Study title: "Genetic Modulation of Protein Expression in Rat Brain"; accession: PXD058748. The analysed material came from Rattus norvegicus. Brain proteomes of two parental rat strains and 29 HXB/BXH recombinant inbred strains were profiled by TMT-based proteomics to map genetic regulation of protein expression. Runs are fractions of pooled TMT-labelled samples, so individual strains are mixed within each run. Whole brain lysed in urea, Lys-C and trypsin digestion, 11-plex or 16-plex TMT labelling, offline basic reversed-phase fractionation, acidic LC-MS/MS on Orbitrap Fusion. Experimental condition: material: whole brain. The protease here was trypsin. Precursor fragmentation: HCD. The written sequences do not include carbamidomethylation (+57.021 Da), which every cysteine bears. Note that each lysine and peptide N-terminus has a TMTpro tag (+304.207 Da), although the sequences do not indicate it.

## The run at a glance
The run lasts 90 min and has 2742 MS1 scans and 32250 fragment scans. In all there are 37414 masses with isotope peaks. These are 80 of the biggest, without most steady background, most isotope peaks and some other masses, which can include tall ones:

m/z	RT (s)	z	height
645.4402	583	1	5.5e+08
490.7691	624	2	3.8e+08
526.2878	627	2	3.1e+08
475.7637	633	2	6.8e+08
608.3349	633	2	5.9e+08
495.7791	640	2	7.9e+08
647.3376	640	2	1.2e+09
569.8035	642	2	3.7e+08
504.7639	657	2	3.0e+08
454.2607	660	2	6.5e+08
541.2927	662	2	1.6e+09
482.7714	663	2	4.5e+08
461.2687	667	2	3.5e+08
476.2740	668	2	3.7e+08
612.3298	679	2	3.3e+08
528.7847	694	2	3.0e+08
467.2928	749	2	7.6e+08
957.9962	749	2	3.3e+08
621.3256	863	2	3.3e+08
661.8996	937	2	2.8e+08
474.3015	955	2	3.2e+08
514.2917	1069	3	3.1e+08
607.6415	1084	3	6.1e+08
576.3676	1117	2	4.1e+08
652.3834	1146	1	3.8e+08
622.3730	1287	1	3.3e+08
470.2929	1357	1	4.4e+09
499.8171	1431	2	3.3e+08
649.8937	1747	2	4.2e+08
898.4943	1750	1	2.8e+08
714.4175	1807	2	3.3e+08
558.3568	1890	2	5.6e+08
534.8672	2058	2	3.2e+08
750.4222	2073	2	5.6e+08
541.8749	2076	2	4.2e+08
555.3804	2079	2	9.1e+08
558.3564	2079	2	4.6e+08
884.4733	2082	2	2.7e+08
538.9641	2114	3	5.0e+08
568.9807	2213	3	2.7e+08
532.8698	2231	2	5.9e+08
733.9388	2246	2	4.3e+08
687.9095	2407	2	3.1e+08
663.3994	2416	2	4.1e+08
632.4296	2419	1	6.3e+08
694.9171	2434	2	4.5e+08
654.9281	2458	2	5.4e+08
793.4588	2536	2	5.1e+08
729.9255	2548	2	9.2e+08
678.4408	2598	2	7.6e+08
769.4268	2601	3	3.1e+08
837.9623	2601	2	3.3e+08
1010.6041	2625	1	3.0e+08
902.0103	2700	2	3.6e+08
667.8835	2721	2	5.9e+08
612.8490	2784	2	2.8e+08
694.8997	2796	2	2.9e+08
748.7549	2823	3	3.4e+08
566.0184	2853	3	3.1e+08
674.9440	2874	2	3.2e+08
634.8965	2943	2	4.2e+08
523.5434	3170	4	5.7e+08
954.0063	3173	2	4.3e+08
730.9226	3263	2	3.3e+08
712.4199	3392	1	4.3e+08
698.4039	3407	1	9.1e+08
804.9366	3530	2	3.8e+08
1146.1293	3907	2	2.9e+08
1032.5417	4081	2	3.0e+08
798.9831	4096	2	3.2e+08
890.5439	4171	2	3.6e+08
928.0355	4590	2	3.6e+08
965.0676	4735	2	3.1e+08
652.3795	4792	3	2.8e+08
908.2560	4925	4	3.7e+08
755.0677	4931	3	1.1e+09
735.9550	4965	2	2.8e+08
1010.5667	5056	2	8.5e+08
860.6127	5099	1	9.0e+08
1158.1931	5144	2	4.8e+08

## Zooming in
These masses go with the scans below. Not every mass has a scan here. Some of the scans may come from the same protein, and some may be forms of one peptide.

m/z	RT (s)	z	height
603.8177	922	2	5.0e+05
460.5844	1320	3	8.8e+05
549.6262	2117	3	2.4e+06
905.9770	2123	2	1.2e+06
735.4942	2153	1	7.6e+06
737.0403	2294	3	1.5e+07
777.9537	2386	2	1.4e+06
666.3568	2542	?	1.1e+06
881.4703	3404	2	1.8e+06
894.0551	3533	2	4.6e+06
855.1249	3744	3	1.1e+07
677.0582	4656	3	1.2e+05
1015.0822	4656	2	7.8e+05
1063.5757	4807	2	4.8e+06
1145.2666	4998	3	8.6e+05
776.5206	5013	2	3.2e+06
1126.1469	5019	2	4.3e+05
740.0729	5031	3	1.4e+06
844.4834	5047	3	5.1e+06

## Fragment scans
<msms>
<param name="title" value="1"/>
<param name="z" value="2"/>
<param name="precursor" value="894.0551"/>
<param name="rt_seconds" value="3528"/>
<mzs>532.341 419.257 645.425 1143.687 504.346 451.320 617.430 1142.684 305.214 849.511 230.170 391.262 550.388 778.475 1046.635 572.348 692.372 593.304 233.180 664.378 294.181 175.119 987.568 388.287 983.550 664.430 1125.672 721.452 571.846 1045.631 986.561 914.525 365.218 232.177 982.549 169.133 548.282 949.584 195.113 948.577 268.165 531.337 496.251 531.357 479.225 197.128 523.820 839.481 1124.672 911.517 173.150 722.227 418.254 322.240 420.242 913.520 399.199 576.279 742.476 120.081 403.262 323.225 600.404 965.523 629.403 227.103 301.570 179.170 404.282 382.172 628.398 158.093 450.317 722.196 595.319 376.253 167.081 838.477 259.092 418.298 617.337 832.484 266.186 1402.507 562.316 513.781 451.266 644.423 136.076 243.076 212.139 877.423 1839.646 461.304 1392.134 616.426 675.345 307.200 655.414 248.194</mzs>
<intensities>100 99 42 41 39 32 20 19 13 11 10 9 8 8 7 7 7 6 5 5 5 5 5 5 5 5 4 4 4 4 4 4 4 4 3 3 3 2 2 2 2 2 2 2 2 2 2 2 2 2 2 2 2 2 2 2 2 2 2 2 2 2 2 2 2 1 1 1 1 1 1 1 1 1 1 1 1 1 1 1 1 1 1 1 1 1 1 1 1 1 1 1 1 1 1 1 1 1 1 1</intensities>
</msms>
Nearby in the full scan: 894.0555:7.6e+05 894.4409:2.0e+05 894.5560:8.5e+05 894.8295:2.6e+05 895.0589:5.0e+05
Explained peaks:
451.320,y1 +K
550.388,y2 +V
664.430,y3 +N
721.452,y4 +G
778.475,y5 +G
849.511,y6 +A
948.577,y7 +V
1045.631,y8 +P
1142.684,y9 +P
571.846,y9++
419.257,b1 +N
532.341,b2 +L
645.425,b3 +I
742.476,b4 +P
832.484,y6-NH3
391.262,a1
504.346,a2
617.430,a3
169.133,int(PV-CO)
195.113,int(PP)
197.128,int(PV)
268.165,int(PVA)
294.181,int(PPV)
365.218,int(PPVA)
496.251,int(PVAGGN)
305.214,whole tag
949.584,y7 13C
Candidates, best first:
  NLIPPVAGGNVK (99%)
Source protein: Plexin-A4 (Plxna4, D3ZES7)

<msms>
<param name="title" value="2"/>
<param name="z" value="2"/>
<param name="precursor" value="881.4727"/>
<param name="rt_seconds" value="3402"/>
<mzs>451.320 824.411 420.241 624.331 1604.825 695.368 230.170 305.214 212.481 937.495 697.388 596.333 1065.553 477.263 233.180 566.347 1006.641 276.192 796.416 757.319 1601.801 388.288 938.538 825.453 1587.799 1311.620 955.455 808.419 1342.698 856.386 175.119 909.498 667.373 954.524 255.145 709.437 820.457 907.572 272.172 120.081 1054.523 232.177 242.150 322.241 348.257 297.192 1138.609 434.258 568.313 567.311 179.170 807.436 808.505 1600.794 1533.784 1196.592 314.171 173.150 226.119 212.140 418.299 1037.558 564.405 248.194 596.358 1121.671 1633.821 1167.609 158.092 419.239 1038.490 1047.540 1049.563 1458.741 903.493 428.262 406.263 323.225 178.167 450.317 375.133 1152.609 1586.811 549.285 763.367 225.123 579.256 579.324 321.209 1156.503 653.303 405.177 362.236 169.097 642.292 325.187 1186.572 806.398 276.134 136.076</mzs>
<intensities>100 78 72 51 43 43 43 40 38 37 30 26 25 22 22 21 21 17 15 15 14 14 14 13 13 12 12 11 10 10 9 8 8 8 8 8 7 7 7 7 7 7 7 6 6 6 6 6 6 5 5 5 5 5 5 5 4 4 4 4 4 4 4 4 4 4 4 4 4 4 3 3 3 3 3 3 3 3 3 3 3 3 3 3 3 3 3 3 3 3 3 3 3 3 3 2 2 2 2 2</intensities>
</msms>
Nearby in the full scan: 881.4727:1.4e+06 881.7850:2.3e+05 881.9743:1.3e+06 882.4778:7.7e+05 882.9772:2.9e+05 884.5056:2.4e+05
Explained peaks:
451.320,y1 +K
566.347,y2 +D
697.388,y3 +M
825.453,y4 +Q
938.538,y5 +L
1138.609,y7 +AE
1342.698,y9 +GF
420.241,b1 +D
477.263,b2 +G
624.331,b3 +F
695.368,b4 +A
824.411,b5 +E
937.495,b6 +L
1065.553,b7 +Q
1196.592,b8 +M
1311.620,b9 +D
807.436,y4-H2O
808.419,y4-NH3
1049.563,y6-H2O
806.398,b5-H2O
1047.540,b7-H2O
596.333,a3
667.373,a4
796.416,a5
909.498,a6
1037.558,a7
242.150,int(LQ)
276.134,int(GFA)
314.171,int(AEL)
375.133,int(QMD)
405.177,int(GFAE)
120.081,imm. F
305.214,whole tag
Candidates, best first:
  DGFAELQMDK (99%)
Source protein: Plexin C1 (Plxnc1, A0A8I5ZKT8)

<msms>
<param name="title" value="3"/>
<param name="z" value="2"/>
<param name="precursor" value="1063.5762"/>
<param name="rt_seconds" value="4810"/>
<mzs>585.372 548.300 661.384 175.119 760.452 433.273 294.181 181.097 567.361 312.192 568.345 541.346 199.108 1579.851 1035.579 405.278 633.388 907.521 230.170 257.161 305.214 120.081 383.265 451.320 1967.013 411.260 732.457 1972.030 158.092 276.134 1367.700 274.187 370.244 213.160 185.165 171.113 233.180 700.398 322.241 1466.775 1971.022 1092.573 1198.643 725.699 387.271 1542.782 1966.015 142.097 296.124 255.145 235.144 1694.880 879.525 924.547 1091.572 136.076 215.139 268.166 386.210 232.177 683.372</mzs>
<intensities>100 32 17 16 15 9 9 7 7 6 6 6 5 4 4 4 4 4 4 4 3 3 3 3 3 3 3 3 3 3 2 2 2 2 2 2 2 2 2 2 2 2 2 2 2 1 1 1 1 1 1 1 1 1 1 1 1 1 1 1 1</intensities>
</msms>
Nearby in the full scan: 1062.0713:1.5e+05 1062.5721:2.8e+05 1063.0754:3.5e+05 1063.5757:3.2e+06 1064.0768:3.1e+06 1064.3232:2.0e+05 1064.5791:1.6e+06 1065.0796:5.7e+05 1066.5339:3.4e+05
Explained peaks:
175.119,y1 +R
274.187,y2 +V
387.271,y3 +I
585.372,y5 +PT
700.398,y6 +D
1091.572,y9 +YVE
433.273,b1 +Q
548.300,b2 +D
661.384,b3 +L
760.452,b4 +V
907.521,b5 +F
1035.579,b6 +Q
1198.643,b7 +Y
158.092,y1-NH3
257.161,y2-NH3
370.244,y3-NH3
567.361,y5-H2O
568.345,y5-NH3
683.372,y6-NH3
405.278,a1
633.388,a3
732.457,a4
879.525,a5
171.113,int(PT-CO)
181.097,int(PT-H2O)
185.165,int(LV-CO)
199.108,int(PT)
213.160,int(LV)
215.139,int(TI)
276.134,int(FQ)
294.181,int(PTI-H2O)
312.192,int(PTI)
411.260,int(PTIV)
120.081,imm. F
136.076,imm. Y
305.214,whole tag
1092.573,y9 13C
Candidates, best first:
  QDLVFQYVEDPTIVR (99%)
Source protein: Plexin-A4 (Plxna4, D3ZES7)

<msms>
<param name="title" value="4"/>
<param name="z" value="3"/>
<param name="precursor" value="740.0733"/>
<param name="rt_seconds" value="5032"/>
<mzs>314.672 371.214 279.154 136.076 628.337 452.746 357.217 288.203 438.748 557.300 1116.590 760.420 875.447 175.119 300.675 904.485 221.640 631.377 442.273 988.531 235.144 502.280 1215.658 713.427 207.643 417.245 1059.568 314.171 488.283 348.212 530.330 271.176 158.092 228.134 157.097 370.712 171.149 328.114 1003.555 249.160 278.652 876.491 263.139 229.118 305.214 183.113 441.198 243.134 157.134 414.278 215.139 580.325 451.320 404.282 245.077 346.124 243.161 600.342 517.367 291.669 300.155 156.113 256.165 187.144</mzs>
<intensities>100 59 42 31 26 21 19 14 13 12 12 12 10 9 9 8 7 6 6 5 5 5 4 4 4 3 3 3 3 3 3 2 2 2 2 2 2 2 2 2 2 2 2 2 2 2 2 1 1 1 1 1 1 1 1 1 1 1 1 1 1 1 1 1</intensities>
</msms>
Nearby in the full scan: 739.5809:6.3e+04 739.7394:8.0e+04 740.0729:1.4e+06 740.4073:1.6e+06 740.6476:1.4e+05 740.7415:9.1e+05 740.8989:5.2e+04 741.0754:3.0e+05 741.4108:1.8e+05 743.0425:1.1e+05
Explained peaks:
175.119,y1 +R
288.203,y2 +L
417.245,y3 +E
530.330,y4 +L
631.377,y5 +T
760.420,y6 +E
875.447,y7 +D
988.531,y8 +L
1059.568,y9 +A
1116.590,y10 +G
1215.658,y11 +V
442.273,b1 +H
221.640,b1++
557.300,b2 +D
279.154,b2++
628.337,b3 +A
314.672,b3++
371.214,b4++ +L
904.485,b5 +Y
452.746,b5++
1003.555,b6 +V
502.280,b6++
580.325,b8++ +VG
158.092,y1-NH3
271.176,y2-NH3
414.278,a1
600.342,a3
876.491,a5
157.097,int(VG)
187.144,int(TL-CO)
215.139,int(TL)
228.134,int(VGA)
229.118,int(LD)
235.144,int(YV-CO)
243.134,int(LE)
245.077,int(DE)
256.165,int(VVG)
263.139,int(YV)
300.155,int(DAL)
328.114,int(DET-H2O)
346.124,int(DET)
136.076,imm. Y
305.214,whole tag
Candidates, best first:
  HDALYVVGALDETLELR (99%)
Source protein: Disco-interacting protein 2 homolog B (Dip2b, A0ABK0M0J6)

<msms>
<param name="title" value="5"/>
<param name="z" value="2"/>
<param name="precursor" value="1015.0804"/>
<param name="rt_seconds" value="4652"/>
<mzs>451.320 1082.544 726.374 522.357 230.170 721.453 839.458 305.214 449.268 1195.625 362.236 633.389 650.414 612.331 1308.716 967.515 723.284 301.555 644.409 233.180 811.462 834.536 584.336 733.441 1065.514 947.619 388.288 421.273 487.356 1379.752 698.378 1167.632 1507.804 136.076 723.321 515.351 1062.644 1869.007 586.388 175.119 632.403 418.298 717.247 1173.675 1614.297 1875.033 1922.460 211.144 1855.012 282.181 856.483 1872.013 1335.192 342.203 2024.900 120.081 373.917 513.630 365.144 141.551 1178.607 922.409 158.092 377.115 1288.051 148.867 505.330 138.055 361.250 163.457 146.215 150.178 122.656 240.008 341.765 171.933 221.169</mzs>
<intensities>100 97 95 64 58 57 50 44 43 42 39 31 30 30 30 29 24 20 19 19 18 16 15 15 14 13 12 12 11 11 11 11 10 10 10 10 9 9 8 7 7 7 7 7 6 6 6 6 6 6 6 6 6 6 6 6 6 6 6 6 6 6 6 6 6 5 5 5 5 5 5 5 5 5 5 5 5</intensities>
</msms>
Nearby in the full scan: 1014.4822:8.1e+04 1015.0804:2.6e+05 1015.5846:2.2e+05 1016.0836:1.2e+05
Explained peaks:
451.320,y1 +K
522.357,y2 +A
650.414,y3 +Q
721.453,y4 +A
834.536,y5 +L
947.619,y6 +L
1062.644,y7 +D
362.236,b1 +G
449.268,b2 +S
612.331,b3 +Y
726.374,b4 +N
839.458,b5 +L
967.515,b6 +Q
1082.544,b7 +D
1195.625,b8 +L
1308.716,b9 +L
1379.752,b10 +A
1507.804,b11 +Q
505.330,y2-NH3
632.403,y3-H2O
633.389,y3-NH3
1173.675,y8-NH3
1065.514,b7-NH3
1178.607,b8-NH3
421.273,a2
584.336,a3
698.378,a4
811.462,a5
1167.632,a8
342.203,int(DLL)
365.144,int(SYN)
136.076,imm. Y
305.214,whole tag
Candidates, best first:
  GSYNLQDLLAQAK (99%)
Source protein: Angiotensinogen (Agt, P01015)

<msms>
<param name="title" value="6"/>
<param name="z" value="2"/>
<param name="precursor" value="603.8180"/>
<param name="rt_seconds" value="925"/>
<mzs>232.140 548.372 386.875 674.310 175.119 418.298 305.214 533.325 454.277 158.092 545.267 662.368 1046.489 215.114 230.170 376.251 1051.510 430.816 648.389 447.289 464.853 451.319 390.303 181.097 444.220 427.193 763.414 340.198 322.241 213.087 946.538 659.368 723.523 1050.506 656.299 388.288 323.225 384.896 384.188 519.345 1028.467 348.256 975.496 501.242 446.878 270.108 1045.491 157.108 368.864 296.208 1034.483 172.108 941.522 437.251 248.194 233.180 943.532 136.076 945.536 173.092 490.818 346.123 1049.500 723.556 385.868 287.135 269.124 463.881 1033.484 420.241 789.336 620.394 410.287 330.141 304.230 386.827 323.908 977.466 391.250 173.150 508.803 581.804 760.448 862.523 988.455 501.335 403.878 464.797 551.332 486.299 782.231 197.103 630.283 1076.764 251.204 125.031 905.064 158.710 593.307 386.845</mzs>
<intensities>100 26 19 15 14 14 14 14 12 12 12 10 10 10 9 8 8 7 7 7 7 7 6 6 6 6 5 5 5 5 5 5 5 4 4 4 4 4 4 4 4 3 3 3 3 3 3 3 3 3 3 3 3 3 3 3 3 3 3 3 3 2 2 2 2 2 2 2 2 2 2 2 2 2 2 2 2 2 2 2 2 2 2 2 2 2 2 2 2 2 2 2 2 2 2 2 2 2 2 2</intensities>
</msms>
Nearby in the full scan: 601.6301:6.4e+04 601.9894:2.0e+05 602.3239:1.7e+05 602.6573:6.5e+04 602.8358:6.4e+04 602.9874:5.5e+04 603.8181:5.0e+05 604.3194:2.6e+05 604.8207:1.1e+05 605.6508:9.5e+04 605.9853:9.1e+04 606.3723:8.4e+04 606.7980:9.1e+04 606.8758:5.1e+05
Explained peaks:
175.119,y1 +R
232.140,y2 +G
444.220,y4 +PD
545.267,y5 +T
674.310,y6 +E
789.336,y7 +D
418.298,b1 +L
533.325,b2 +D
662.368,b3 +E
763.414,b4 +T
975.496,b6 +PD
157.108,y1-H2O
158.092,y1-NH3
215.114,y2-NH3
330.141,y3-NH3
427.193,y4-NH3
656.299,y6-H2O
390.303,a1
213.087,int(PD)
270.108,int(PDG)
346.123,int(DET)
305.214,whole tag
Candidates, best first:
  LDETPDGR (99%)
Source protein: Glycerol-3-phosphate acyltransferase 1, mitochondrial (Gpam, P97564)

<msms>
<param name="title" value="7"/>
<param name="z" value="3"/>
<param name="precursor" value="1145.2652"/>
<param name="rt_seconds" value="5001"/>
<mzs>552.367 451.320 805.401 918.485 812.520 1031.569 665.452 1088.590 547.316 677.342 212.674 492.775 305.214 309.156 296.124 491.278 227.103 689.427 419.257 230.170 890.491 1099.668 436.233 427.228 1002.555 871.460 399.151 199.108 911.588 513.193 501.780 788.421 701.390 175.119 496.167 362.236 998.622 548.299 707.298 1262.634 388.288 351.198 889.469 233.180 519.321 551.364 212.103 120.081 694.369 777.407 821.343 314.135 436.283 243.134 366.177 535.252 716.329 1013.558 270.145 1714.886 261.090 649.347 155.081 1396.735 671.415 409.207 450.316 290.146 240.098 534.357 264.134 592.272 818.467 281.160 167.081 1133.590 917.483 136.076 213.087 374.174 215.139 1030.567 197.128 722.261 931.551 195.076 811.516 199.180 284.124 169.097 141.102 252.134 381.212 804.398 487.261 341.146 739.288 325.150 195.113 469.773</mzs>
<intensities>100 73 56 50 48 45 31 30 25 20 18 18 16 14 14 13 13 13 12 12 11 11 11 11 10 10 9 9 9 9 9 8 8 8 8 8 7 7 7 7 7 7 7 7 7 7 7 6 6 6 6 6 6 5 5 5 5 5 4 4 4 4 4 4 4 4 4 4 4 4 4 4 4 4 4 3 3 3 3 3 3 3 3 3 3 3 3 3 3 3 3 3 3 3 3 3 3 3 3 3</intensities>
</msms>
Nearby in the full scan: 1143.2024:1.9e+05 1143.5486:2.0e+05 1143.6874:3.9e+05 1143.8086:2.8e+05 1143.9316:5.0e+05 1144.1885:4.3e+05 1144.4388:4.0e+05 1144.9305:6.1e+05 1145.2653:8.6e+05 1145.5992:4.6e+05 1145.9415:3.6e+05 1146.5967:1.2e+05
Explained peaks:
451.320,y1 +K
552.367,y2 +T
665.452,y3 +I
812.520,y4 +F
911.588,y5 +V
998.622,y6 +S
1099.668,y7 +T
362.236,b1 +G
491.278,b2 +E
548.299,b3 +G
677.342,b4 +E
805.401,b5 +Q
918.485,b6 +L
1031.569,b7 +L
1088.590,b8 +G
1396.735,b11 +PPN
534.357,y2-H2O
1013.558,b7-H2O
649.347,a4
777.407,a5
890.491,a6
155.081,int(GP)
195.113,int(PP)
197.128,int(IT-H2O)
199.108,int(PE-CO)
212.103,int(PN)
215.139,int(IT)
227.103,int(PE)
252.134,int(GPP)
284.124,int(PEG)
296.124,int(PES-H2O)
309.156,int(PPN)
314.135,int(PES)
341.146,int(NPE)
366.177,int(GPPN)
399.151,int(PEGD)
513.193,int(PEGDN)
535.252,int(PPNPE)
592.272,int(PPNPEG)
120.081,imm. F
305.214,whole tag
Candidates, best first:
  GEGEQLLGPPNPEGDNPESITSVFITK (99%)
Source protein: Transformation/transcription domain-associated protein (Trrap, A0ABK0M266)

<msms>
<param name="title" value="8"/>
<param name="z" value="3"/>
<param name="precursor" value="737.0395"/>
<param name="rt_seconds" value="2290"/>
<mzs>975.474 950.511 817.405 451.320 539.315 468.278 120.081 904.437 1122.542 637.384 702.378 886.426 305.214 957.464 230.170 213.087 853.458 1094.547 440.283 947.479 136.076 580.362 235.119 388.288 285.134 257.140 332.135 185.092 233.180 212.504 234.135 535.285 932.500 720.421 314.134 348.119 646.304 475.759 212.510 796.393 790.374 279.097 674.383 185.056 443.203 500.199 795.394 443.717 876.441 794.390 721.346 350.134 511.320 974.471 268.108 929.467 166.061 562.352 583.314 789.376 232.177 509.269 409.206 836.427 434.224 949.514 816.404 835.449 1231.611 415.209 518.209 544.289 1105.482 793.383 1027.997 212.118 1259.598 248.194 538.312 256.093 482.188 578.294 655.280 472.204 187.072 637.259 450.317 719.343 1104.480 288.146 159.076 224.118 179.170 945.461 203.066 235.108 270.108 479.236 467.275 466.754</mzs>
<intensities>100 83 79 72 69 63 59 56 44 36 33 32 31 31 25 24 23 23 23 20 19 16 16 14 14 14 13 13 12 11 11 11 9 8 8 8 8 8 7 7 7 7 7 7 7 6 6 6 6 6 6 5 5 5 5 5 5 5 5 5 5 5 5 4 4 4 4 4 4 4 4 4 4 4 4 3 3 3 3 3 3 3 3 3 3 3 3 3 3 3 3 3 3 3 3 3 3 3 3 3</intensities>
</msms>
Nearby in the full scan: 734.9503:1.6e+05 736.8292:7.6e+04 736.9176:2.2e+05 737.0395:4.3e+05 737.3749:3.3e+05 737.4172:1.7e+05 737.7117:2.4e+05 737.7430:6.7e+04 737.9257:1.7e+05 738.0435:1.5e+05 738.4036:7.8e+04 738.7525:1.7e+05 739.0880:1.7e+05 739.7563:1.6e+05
Explained peaks:
451.320,y1 +K
580.362,y2 +E
637.384,y3 +G
853.458,y5 +DT
950.511,y6 +P
475.759,y6++
544.289,y7++ +H
468.278,b1 +Y
539.315,b2 +A
702.378,b3 +Y
817.405,b4 +D
904.437,b5 +S
975.474,b6 +A
1122.542,b7 +F
1259.598,b8 +H
562.352,y2-H2O
720.421,y4-H2O
835.449,y5-H2O
836.427,y5-NH3
932.500,y6-H2O
466.754,y6-H2O++
535.285,y7-H2O++
886.426,b5-H2O
957.464,b6-H2O
440.283,a1
511.320,a2
674.383,a3
876.441,a5
947.479,a6
1094.547,a7
1231.611,a8
159.076,int(SA)
185.056,int(DS-H2O)
185.092,int(PD-CO)
187.072,int(GE)
203.066,int(DS)
213.087,int(PD)
235.108,int(AY)
235.119,int(HP)
257.140,int(FH-CO)
279.097,int(YD)
285.134,int(FH)
314.134,int(PDT)
350.134,int(AYD)
443.203,int(SAFH)
500.199,int(PDTGE)
120.081,imm. F
136.076,imm. Y
305.214,whole tag
Candidates, best first:
  YAYDSAFHPDTGEK (99%)
Source protein: Sideroflexin-1 (Sfxn1, Q63965)

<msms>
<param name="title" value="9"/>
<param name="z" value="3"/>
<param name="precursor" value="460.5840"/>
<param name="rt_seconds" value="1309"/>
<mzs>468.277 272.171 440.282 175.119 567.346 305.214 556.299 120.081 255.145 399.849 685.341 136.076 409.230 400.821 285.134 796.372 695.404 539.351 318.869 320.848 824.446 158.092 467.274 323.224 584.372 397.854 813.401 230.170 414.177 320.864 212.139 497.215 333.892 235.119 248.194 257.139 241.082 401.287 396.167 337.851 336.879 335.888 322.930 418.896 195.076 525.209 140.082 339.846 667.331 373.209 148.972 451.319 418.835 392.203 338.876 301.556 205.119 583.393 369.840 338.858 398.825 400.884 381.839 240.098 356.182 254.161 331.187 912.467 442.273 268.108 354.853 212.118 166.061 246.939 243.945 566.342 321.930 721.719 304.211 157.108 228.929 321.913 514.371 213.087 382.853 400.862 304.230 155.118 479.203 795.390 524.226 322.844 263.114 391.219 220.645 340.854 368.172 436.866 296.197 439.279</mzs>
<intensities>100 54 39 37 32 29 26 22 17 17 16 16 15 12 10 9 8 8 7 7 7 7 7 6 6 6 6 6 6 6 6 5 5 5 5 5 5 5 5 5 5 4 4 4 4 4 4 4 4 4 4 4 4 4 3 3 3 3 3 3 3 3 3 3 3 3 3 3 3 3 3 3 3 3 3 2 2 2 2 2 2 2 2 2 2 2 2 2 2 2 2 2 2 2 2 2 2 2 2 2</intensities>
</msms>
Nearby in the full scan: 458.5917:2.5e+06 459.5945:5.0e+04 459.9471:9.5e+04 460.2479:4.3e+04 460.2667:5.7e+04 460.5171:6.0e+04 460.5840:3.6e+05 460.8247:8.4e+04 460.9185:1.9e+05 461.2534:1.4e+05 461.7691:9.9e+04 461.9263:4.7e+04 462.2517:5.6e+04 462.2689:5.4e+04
Explained peaks:
175.119,y1 +R
272.171,y2 +P
409.230,y3 +H
205.119,y3++
556.299,y4 +F
685.341,y5 +E
813.401,y6 +Q
912.467,y7 +V
468.277,b1 +Y
567.346,b2 +V
695.404,b3 +Q
824.446,b4 +E
157.108,y1-H2O
158.092,y1-NH3
254.161,y2-H2O
255.145,y2-NH3
391.219,y3-H2O
392.203,y3-NH3
667.331,y5-H2O
795.390,y6-H2O
796.372,y6-NH3
440.282,a1
539.351,a2
235.119,int(HP)
257.139,int(FH-CO)
285.134,int(FH)
396.167,int(EFH-H2O)
414.177,int(EFH)
120.081,imm. F
136.076,imm. Y
305.214,whole tag
Candidates, best first:
  YVQEFHPR (99%)
Source protein: Thymidine phosphorylase (Sco2, A0A8I5ZWG1)

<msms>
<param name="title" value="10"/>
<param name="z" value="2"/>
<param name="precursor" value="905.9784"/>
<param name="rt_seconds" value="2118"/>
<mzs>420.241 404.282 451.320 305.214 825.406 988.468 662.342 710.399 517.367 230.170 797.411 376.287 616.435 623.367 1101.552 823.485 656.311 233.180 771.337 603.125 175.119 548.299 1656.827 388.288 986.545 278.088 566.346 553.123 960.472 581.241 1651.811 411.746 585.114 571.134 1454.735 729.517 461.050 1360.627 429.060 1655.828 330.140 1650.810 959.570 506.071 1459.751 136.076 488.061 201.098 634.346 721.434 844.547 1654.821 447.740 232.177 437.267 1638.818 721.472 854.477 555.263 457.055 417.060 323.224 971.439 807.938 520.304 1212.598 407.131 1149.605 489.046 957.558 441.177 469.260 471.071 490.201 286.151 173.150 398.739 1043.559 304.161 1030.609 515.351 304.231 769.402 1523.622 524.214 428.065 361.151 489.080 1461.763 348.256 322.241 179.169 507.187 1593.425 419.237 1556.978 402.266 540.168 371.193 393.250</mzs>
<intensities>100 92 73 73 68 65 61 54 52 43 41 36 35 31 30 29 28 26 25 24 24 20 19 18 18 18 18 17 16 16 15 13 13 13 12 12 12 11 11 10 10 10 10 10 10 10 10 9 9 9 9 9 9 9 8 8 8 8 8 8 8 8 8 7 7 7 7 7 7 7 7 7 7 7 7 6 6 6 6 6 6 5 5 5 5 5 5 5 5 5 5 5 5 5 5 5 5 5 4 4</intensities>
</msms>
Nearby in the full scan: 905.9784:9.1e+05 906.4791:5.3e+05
Explained peaks:
451.320,y1 +K
566.346,y2 +D
623.367,y3 +G
710.399,y4 +S
823.485,y5 +L
986.545,y6 +Y
1149.605,y7 +Y
420.241,b1 +D
548.299,b2 +Q
662.342,b3 +N
825.406,b4 +Y
988.468,b5 +Y
1101.552,b6 +L
1360.627,b9 +SGD
971.439,b5-NH3
520.304,a2
634.346,a3
797.411,a4
960.472,a5
441.177,int(NYY)
136.076,imm. Y
305.214,whole tag
Candidates, best first:
  DQNYYLSGDK (99%)
Source protein: Bardet-Biedl syndrome 7 protein homolog (Bbs7, Q66H90)

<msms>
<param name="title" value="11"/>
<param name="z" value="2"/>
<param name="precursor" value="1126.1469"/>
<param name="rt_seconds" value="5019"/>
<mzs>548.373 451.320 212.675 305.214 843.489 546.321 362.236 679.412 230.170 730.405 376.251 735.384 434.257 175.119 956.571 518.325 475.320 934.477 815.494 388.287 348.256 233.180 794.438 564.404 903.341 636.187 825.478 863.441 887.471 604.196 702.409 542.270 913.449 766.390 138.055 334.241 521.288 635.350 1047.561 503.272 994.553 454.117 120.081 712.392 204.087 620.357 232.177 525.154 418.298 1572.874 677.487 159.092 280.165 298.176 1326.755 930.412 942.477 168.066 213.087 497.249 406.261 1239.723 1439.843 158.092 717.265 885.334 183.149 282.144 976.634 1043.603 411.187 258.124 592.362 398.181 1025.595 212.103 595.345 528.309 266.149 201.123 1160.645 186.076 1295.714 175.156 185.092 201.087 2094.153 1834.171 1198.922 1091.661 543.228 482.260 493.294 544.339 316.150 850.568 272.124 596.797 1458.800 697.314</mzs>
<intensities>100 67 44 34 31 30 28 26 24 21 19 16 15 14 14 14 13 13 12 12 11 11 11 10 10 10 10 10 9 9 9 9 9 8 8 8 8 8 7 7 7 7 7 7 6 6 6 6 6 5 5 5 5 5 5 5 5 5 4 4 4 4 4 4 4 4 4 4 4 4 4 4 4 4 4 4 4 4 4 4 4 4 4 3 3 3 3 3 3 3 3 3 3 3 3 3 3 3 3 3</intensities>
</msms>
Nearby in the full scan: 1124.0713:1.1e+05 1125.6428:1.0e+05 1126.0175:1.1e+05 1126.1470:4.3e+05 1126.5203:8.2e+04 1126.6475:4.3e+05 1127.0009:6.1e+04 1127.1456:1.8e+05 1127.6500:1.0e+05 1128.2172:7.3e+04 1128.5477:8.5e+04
Explained peaks:
451.320,y1 +K
548.373,y2 +P
679.412,y3 +M
794.438,y4 +D
994.553,y6 +SL
1295.714,y9 +STI
362.236,b1 +G
546.321,b3 +PS
730.405,b5 +PS
843.489,b6 +L
956.571,b7 +L
1043.603,b8 +S
1572.874,b13
528.309,b3-H2O
712.392,b5-H2O
825.478,b6-H2O
1025.595,b8-H2O
1239.723,b10-H2O
1326.755,b11-H2O
1439.843,b12-H2O
334.241,a1
518.325,a3
702.409,a5
815.494,a6
185.092,int(PS)
201.123,int(SL)
272.124,int(SPS)
280.165,int(PSL-H2O)
282.144,int(PSP)
298.176,int(PSL)
316.150,int(SLD)
482.260,int(PSPSL)
595.345,int(PSPSLL)
305.214,whole tag
Candidates, best first:
  GPSPSLLSTISLDMPK (99%)
Source protein: non-specific serine/threonine protein kinase (Mast3, A0A8I6A5R8)

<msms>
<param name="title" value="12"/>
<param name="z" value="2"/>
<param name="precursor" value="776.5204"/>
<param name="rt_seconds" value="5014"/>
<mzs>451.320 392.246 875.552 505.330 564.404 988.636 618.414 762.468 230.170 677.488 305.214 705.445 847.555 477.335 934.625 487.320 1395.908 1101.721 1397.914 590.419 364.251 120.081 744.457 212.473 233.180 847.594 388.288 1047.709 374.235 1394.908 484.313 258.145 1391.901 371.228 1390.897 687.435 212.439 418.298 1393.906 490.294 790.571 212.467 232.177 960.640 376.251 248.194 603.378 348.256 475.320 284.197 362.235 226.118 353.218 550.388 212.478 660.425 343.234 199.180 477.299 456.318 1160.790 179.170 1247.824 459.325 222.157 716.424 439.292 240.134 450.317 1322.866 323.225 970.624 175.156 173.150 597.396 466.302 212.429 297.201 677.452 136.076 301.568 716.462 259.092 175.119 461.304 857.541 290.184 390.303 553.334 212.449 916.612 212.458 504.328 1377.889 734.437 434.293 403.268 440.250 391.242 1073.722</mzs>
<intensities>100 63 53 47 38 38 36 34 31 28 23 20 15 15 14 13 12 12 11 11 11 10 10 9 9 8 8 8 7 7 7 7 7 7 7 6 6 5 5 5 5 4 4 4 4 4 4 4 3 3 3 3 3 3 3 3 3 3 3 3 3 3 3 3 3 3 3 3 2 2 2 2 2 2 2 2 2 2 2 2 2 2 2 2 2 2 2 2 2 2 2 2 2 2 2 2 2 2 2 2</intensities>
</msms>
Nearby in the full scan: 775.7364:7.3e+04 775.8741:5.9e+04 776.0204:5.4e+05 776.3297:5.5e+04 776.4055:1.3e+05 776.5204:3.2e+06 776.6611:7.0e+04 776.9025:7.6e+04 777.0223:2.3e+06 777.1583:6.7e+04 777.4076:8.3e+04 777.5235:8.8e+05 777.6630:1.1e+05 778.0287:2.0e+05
Explained peaks:
451.320,y1 +K
564.404,y2 +I
677.488,y3 +L
790.571,y4 +L
847.594,y5 +G
934.625,y6 +S
1047.709,y7 +L
1160.790,y8 +L
392.246,b1 +S
505.330,b2 +L
618.414,b3 +L
705.445,b4 +S
762.468,b5 +G
875.552,b6 +L
988.636,b7 +L
1101.721,b8 +I
434.293,y1-NH3
916.612,y6-H2O
487.320,b2-H2O
687.435,b4-H2O
744.457,b5-H2O
857.541,b6-H2O
970.624,b7-H2O
364.251,a1
477.335,a2
590.419,a3
677.452,a4
847.555,a6
960.640,a7
1073.722,a8
240.134,int(LSG-H2O)
258.145,int(LSG)
284.197,int(GLL)
371.228,int(LLSG)
305.214,whole tag
Candidates, best first:
  SLLSGLLIK (99%)
Source protein: RAC-gamma serine/threonine-protein kinase (Akt3, Q63484)

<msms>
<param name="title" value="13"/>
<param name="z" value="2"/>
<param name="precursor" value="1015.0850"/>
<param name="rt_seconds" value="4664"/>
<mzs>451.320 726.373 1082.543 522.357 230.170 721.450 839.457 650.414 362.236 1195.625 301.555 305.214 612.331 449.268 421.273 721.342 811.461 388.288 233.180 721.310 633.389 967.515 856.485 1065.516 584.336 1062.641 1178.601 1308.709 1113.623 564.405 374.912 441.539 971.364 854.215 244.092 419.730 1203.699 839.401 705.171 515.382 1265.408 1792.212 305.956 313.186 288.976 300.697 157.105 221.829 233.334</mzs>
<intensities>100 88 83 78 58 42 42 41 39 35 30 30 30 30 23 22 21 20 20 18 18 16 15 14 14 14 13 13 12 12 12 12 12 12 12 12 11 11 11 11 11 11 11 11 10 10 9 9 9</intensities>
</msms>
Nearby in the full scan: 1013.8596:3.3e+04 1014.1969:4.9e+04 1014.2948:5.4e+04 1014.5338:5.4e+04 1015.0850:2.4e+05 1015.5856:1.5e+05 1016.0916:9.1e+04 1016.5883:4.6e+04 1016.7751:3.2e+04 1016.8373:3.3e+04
The same precursor as scan 5 and at about the same time. Recurring here: that scan's b7, b8, b9, y1, y2, y3, y4 and y7.
Explained peaks:
451.320,y1 +K
522.357,y2 +A
650.414,y3 +Q
721.450,y4 +A
1062.641,y7 +DLL
362.236,b1 +G
449.268,b2 +S
612.331,b3 +Y
726.373,b4 +N
839.457,b5 +L
967.515,b6 +Q
1082.543,b7 +D
1195.625,b8 +L
1308.709,b9 +L
633.389,y3-NH3
1065.516,b7-NH3
1178.601,b8-NH3
421.273,a2
584.336,a3
811.461,a5
244.092,int(QD)
313.186,int(LAQ)
305.214,whole tag
Candidates, best first:
  GSYNLQDLLAQAK (99%)
Source protein: Angiotensinogen (Agt, P01015)

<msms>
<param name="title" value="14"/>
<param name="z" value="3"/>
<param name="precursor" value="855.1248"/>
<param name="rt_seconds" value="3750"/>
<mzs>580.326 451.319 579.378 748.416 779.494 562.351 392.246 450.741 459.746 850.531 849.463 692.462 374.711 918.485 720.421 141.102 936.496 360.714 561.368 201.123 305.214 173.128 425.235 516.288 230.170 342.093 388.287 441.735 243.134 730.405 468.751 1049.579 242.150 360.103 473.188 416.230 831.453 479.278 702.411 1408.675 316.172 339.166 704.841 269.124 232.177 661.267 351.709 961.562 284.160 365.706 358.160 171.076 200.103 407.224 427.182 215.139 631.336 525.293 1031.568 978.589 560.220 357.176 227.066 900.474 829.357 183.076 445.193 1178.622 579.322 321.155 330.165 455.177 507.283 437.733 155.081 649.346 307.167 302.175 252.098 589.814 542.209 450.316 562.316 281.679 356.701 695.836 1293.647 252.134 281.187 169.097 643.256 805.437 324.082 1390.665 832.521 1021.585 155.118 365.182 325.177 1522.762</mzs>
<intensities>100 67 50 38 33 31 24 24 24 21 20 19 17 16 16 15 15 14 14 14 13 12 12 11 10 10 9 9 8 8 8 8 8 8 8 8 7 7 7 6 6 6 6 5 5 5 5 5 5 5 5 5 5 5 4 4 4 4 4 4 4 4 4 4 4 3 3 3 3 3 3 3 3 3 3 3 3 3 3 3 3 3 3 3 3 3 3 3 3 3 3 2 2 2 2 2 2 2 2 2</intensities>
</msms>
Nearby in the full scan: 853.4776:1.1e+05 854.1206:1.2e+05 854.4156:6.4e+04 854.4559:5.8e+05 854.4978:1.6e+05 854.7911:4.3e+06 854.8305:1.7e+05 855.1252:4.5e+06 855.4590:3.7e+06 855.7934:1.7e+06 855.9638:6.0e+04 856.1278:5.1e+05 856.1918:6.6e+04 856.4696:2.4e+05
Explained peaks:
451.319,y1 +K
579.378,y2 +Q
692.462,y3 +I
779.494,y4 +S
850.531,y5 +A
978.589,y6 +Q
392.246,b1 +S
479.278,b2 +S
561.368,y2-H2O
562.351,y2-NH3
281.679,y2-NH3++
832.521,y5-H2O
961.562,y6-NH3
562.316,b3-CH4SO
649.346,b4-CH4SO
748.416,b5-CH4SO
849.463,b6-CH4SO
936.496,b7-CH4SO
1049.579,b8-CH4SO
1178.622,b9-CH4SO
1293.647,b10-CH4SO
1408.675,b11-CH4SO
330.165,int(SLE)
342.093,int(EDD-H2O)
357.176,int(DLQ)
358.160,int(LED)
360.103,int(EDD)
445.193,int(SLED)
473.188,int(LEDD)
305.214,whole tag
Candidates, best first:
  SSM[+15.9949]SVTSLEDDLQASIQK (90%)
Source protein: Sideroflexin-1 (Sfxn1, Q63965)

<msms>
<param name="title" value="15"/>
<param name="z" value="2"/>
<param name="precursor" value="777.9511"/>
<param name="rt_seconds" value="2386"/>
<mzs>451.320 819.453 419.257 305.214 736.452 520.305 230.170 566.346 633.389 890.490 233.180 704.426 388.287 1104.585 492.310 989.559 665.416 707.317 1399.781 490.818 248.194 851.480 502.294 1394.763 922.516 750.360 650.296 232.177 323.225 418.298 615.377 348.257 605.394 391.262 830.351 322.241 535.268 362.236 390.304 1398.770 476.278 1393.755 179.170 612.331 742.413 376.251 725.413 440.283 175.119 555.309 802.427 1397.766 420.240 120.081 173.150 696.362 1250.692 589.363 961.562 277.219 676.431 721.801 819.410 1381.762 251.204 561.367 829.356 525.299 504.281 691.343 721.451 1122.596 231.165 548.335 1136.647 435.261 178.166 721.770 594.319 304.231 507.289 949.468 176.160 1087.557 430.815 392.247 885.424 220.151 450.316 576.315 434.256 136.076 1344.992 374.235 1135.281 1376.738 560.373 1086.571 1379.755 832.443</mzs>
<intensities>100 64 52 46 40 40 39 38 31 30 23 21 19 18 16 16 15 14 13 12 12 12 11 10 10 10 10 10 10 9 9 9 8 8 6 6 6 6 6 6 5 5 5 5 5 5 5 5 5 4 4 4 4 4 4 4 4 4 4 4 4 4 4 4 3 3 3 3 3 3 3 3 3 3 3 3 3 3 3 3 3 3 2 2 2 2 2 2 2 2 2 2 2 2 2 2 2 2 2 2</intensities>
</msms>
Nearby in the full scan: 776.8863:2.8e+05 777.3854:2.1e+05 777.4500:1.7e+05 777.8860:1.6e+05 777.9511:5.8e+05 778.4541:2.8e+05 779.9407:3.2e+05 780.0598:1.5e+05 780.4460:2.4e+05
Explained peaks:
451.320,y1 +K
566.346,y2 +D
665.416,y3 +V
736.452,y4 +A
851.480,y5 +D
922.516,y6 +A
1136.647,y8 +TL
419.257,b1 +N
520.305,b2 +T
633.389,b3 +L
704.426,b4 +A
819.453,b5 +D
890.490,b6 +A
989.559,b7 +V
1104.585,b8 +D
548.335,y2-H2O
502.294,b2-H2O
615.377,b3-H2O
802.427,b5-NH3
1086.571,b8-H2O
1087.557,b8-NH3
391.262,a1
492.310,a2
605.394,a3
676.431,a4
961.562,a7
305.214,whole tag
Candidates, best first:
  NTLADAVDK (99%)
Source protein: Transformation/transcription domain-associated protein (Trrap, A0ABK0M266)

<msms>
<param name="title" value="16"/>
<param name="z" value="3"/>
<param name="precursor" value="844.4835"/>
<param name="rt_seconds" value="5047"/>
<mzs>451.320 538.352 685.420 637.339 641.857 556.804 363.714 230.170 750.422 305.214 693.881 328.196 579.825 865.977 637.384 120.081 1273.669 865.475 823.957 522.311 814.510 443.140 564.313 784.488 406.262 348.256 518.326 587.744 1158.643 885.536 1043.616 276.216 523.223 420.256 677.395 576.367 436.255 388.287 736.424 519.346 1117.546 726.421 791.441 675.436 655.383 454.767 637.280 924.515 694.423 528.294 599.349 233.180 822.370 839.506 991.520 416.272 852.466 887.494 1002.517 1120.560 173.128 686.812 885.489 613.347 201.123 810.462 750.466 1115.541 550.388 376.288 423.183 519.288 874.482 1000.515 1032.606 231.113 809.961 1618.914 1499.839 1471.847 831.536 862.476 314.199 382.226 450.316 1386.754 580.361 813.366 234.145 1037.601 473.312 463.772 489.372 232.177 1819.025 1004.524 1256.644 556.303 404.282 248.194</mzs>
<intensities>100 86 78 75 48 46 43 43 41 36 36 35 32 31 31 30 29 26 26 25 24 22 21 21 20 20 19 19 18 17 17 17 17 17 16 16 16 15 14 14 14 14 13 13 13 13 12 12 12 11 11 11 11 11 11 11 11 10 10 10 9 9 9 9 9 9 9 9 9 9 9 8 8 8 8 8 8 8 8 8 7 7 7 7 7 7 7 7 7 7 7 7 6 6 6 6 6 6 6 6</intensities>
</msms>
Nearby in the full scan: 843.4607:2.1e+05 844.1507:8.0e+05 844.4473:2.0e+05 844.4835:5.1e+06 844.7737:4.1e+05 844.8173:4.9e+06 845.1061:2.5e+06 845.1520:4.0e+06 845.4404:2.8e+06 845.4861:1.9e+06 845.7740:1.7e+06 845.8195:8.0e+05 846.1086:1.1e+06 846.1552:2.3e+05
Explained peaks:
451.320,y1 +K
538.352,y2 +S
685.420,y3 +F
784.488,y4 +V
885.536,y5 +T
1032.606,y6 +F
406.262,b1 +T
519.346,b2 +L
576.367,b3 +G
675.436,b4 +V
831.536,b5 +R
416.272,b5++
1043.616,b7 +PD
522.311,b7++
1158.643,b8 +D
579.825,b8++
1273.669,b9 +D
637.339,b9++
1386.754,b10 +L
693.881,b10++
1499.839,b11 +L
750.422,b11++
823.957,b12++ +F
874.482,b13++ +T
814.510,b5-NH3
1256.644,b9-NH3
865.475,b13-H2O++
1471.847,a11
173.128,int(TV-CO)
201.123,int(TV)
443.140,int(PDDD)
120.081,imm. F
305.214,whole tag
865.977,b13-H2O++ 13C
Candidates, best first:
  TLGVRPDDDLLFTVFSK (99%)
Source protein: Plexin-A4 (Plxna4, D3ZES7)

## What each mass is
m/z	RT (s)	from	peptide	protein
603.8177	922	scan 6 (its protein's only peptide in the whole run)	LDETPDGR	Gpam (rests on one peptide)
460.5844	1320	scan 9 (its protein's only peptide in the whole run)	YVQEFHPR	Sco2 (rests on one peptide)
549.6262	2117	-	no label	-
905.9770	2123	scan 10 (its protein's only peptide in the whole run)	DQNYYLSGDK	Bbs7 (rests on one peptide)
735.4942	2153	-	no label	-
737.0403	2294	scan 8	YAYDSAFHPDTGEK	Sfxn1
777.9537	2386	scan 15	NTLADAVDK	Trrap
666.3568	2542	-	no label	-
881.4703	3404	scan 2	DGFAELQMDK	Plxnc1
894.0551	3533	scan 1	NLIPPVAGGNVK	Plxna4
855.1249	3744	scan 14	SSM[+15.9949]SVTSLEDDLQASIQK	Sfxn1
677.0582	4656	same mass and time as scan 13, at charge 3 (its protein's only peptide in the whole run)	GSYNLQDLLAQAK	Agt (rests on one peptide)
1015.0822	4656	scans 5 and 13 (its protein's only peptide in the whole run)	GSYNLQDLLAQAK	Agt (rests on one peptide)
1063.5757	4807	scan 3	QDLVFQYVEDPTIVR	Plxna4
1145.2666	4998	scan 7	GEGEQLLGPPNPEGDNPESITSVFITK	Trrap
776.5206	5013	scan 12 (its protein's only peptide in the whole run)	SLLSGLLIK	Akt3 (rests on one peptide)
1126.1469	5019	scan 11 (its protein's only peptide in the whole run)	GPSPSLLSTISLDMPK	Mast3 (rests on one peptide)
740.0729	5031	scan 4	HDALYVVGALDETLELR	Dip2b
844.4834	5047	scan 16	TLGVRPDDDLLFTVFSK	Plxna4

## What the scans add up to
- Scans 1, 3 and 16: 3 peptides of Plexin-A4 (Plxna4, D3ZES7). These scans cover residues 324-340, 1029-1043 and 1166-1177 of its 1893 residues.
- Scans 7 and 15: 2 peptides of Transformation/transcription domain-associated protein (Trrap, A0ABK0M266). These scans cover residues 1796-1822 and 3209-3217 of its 3899 residues.
- Scans 8 and 14: 2 peptides of Sideroflexin-1 (Sfxn1, Q63965). These scans cover residues 73-86 and 291-308 of its 322 residues.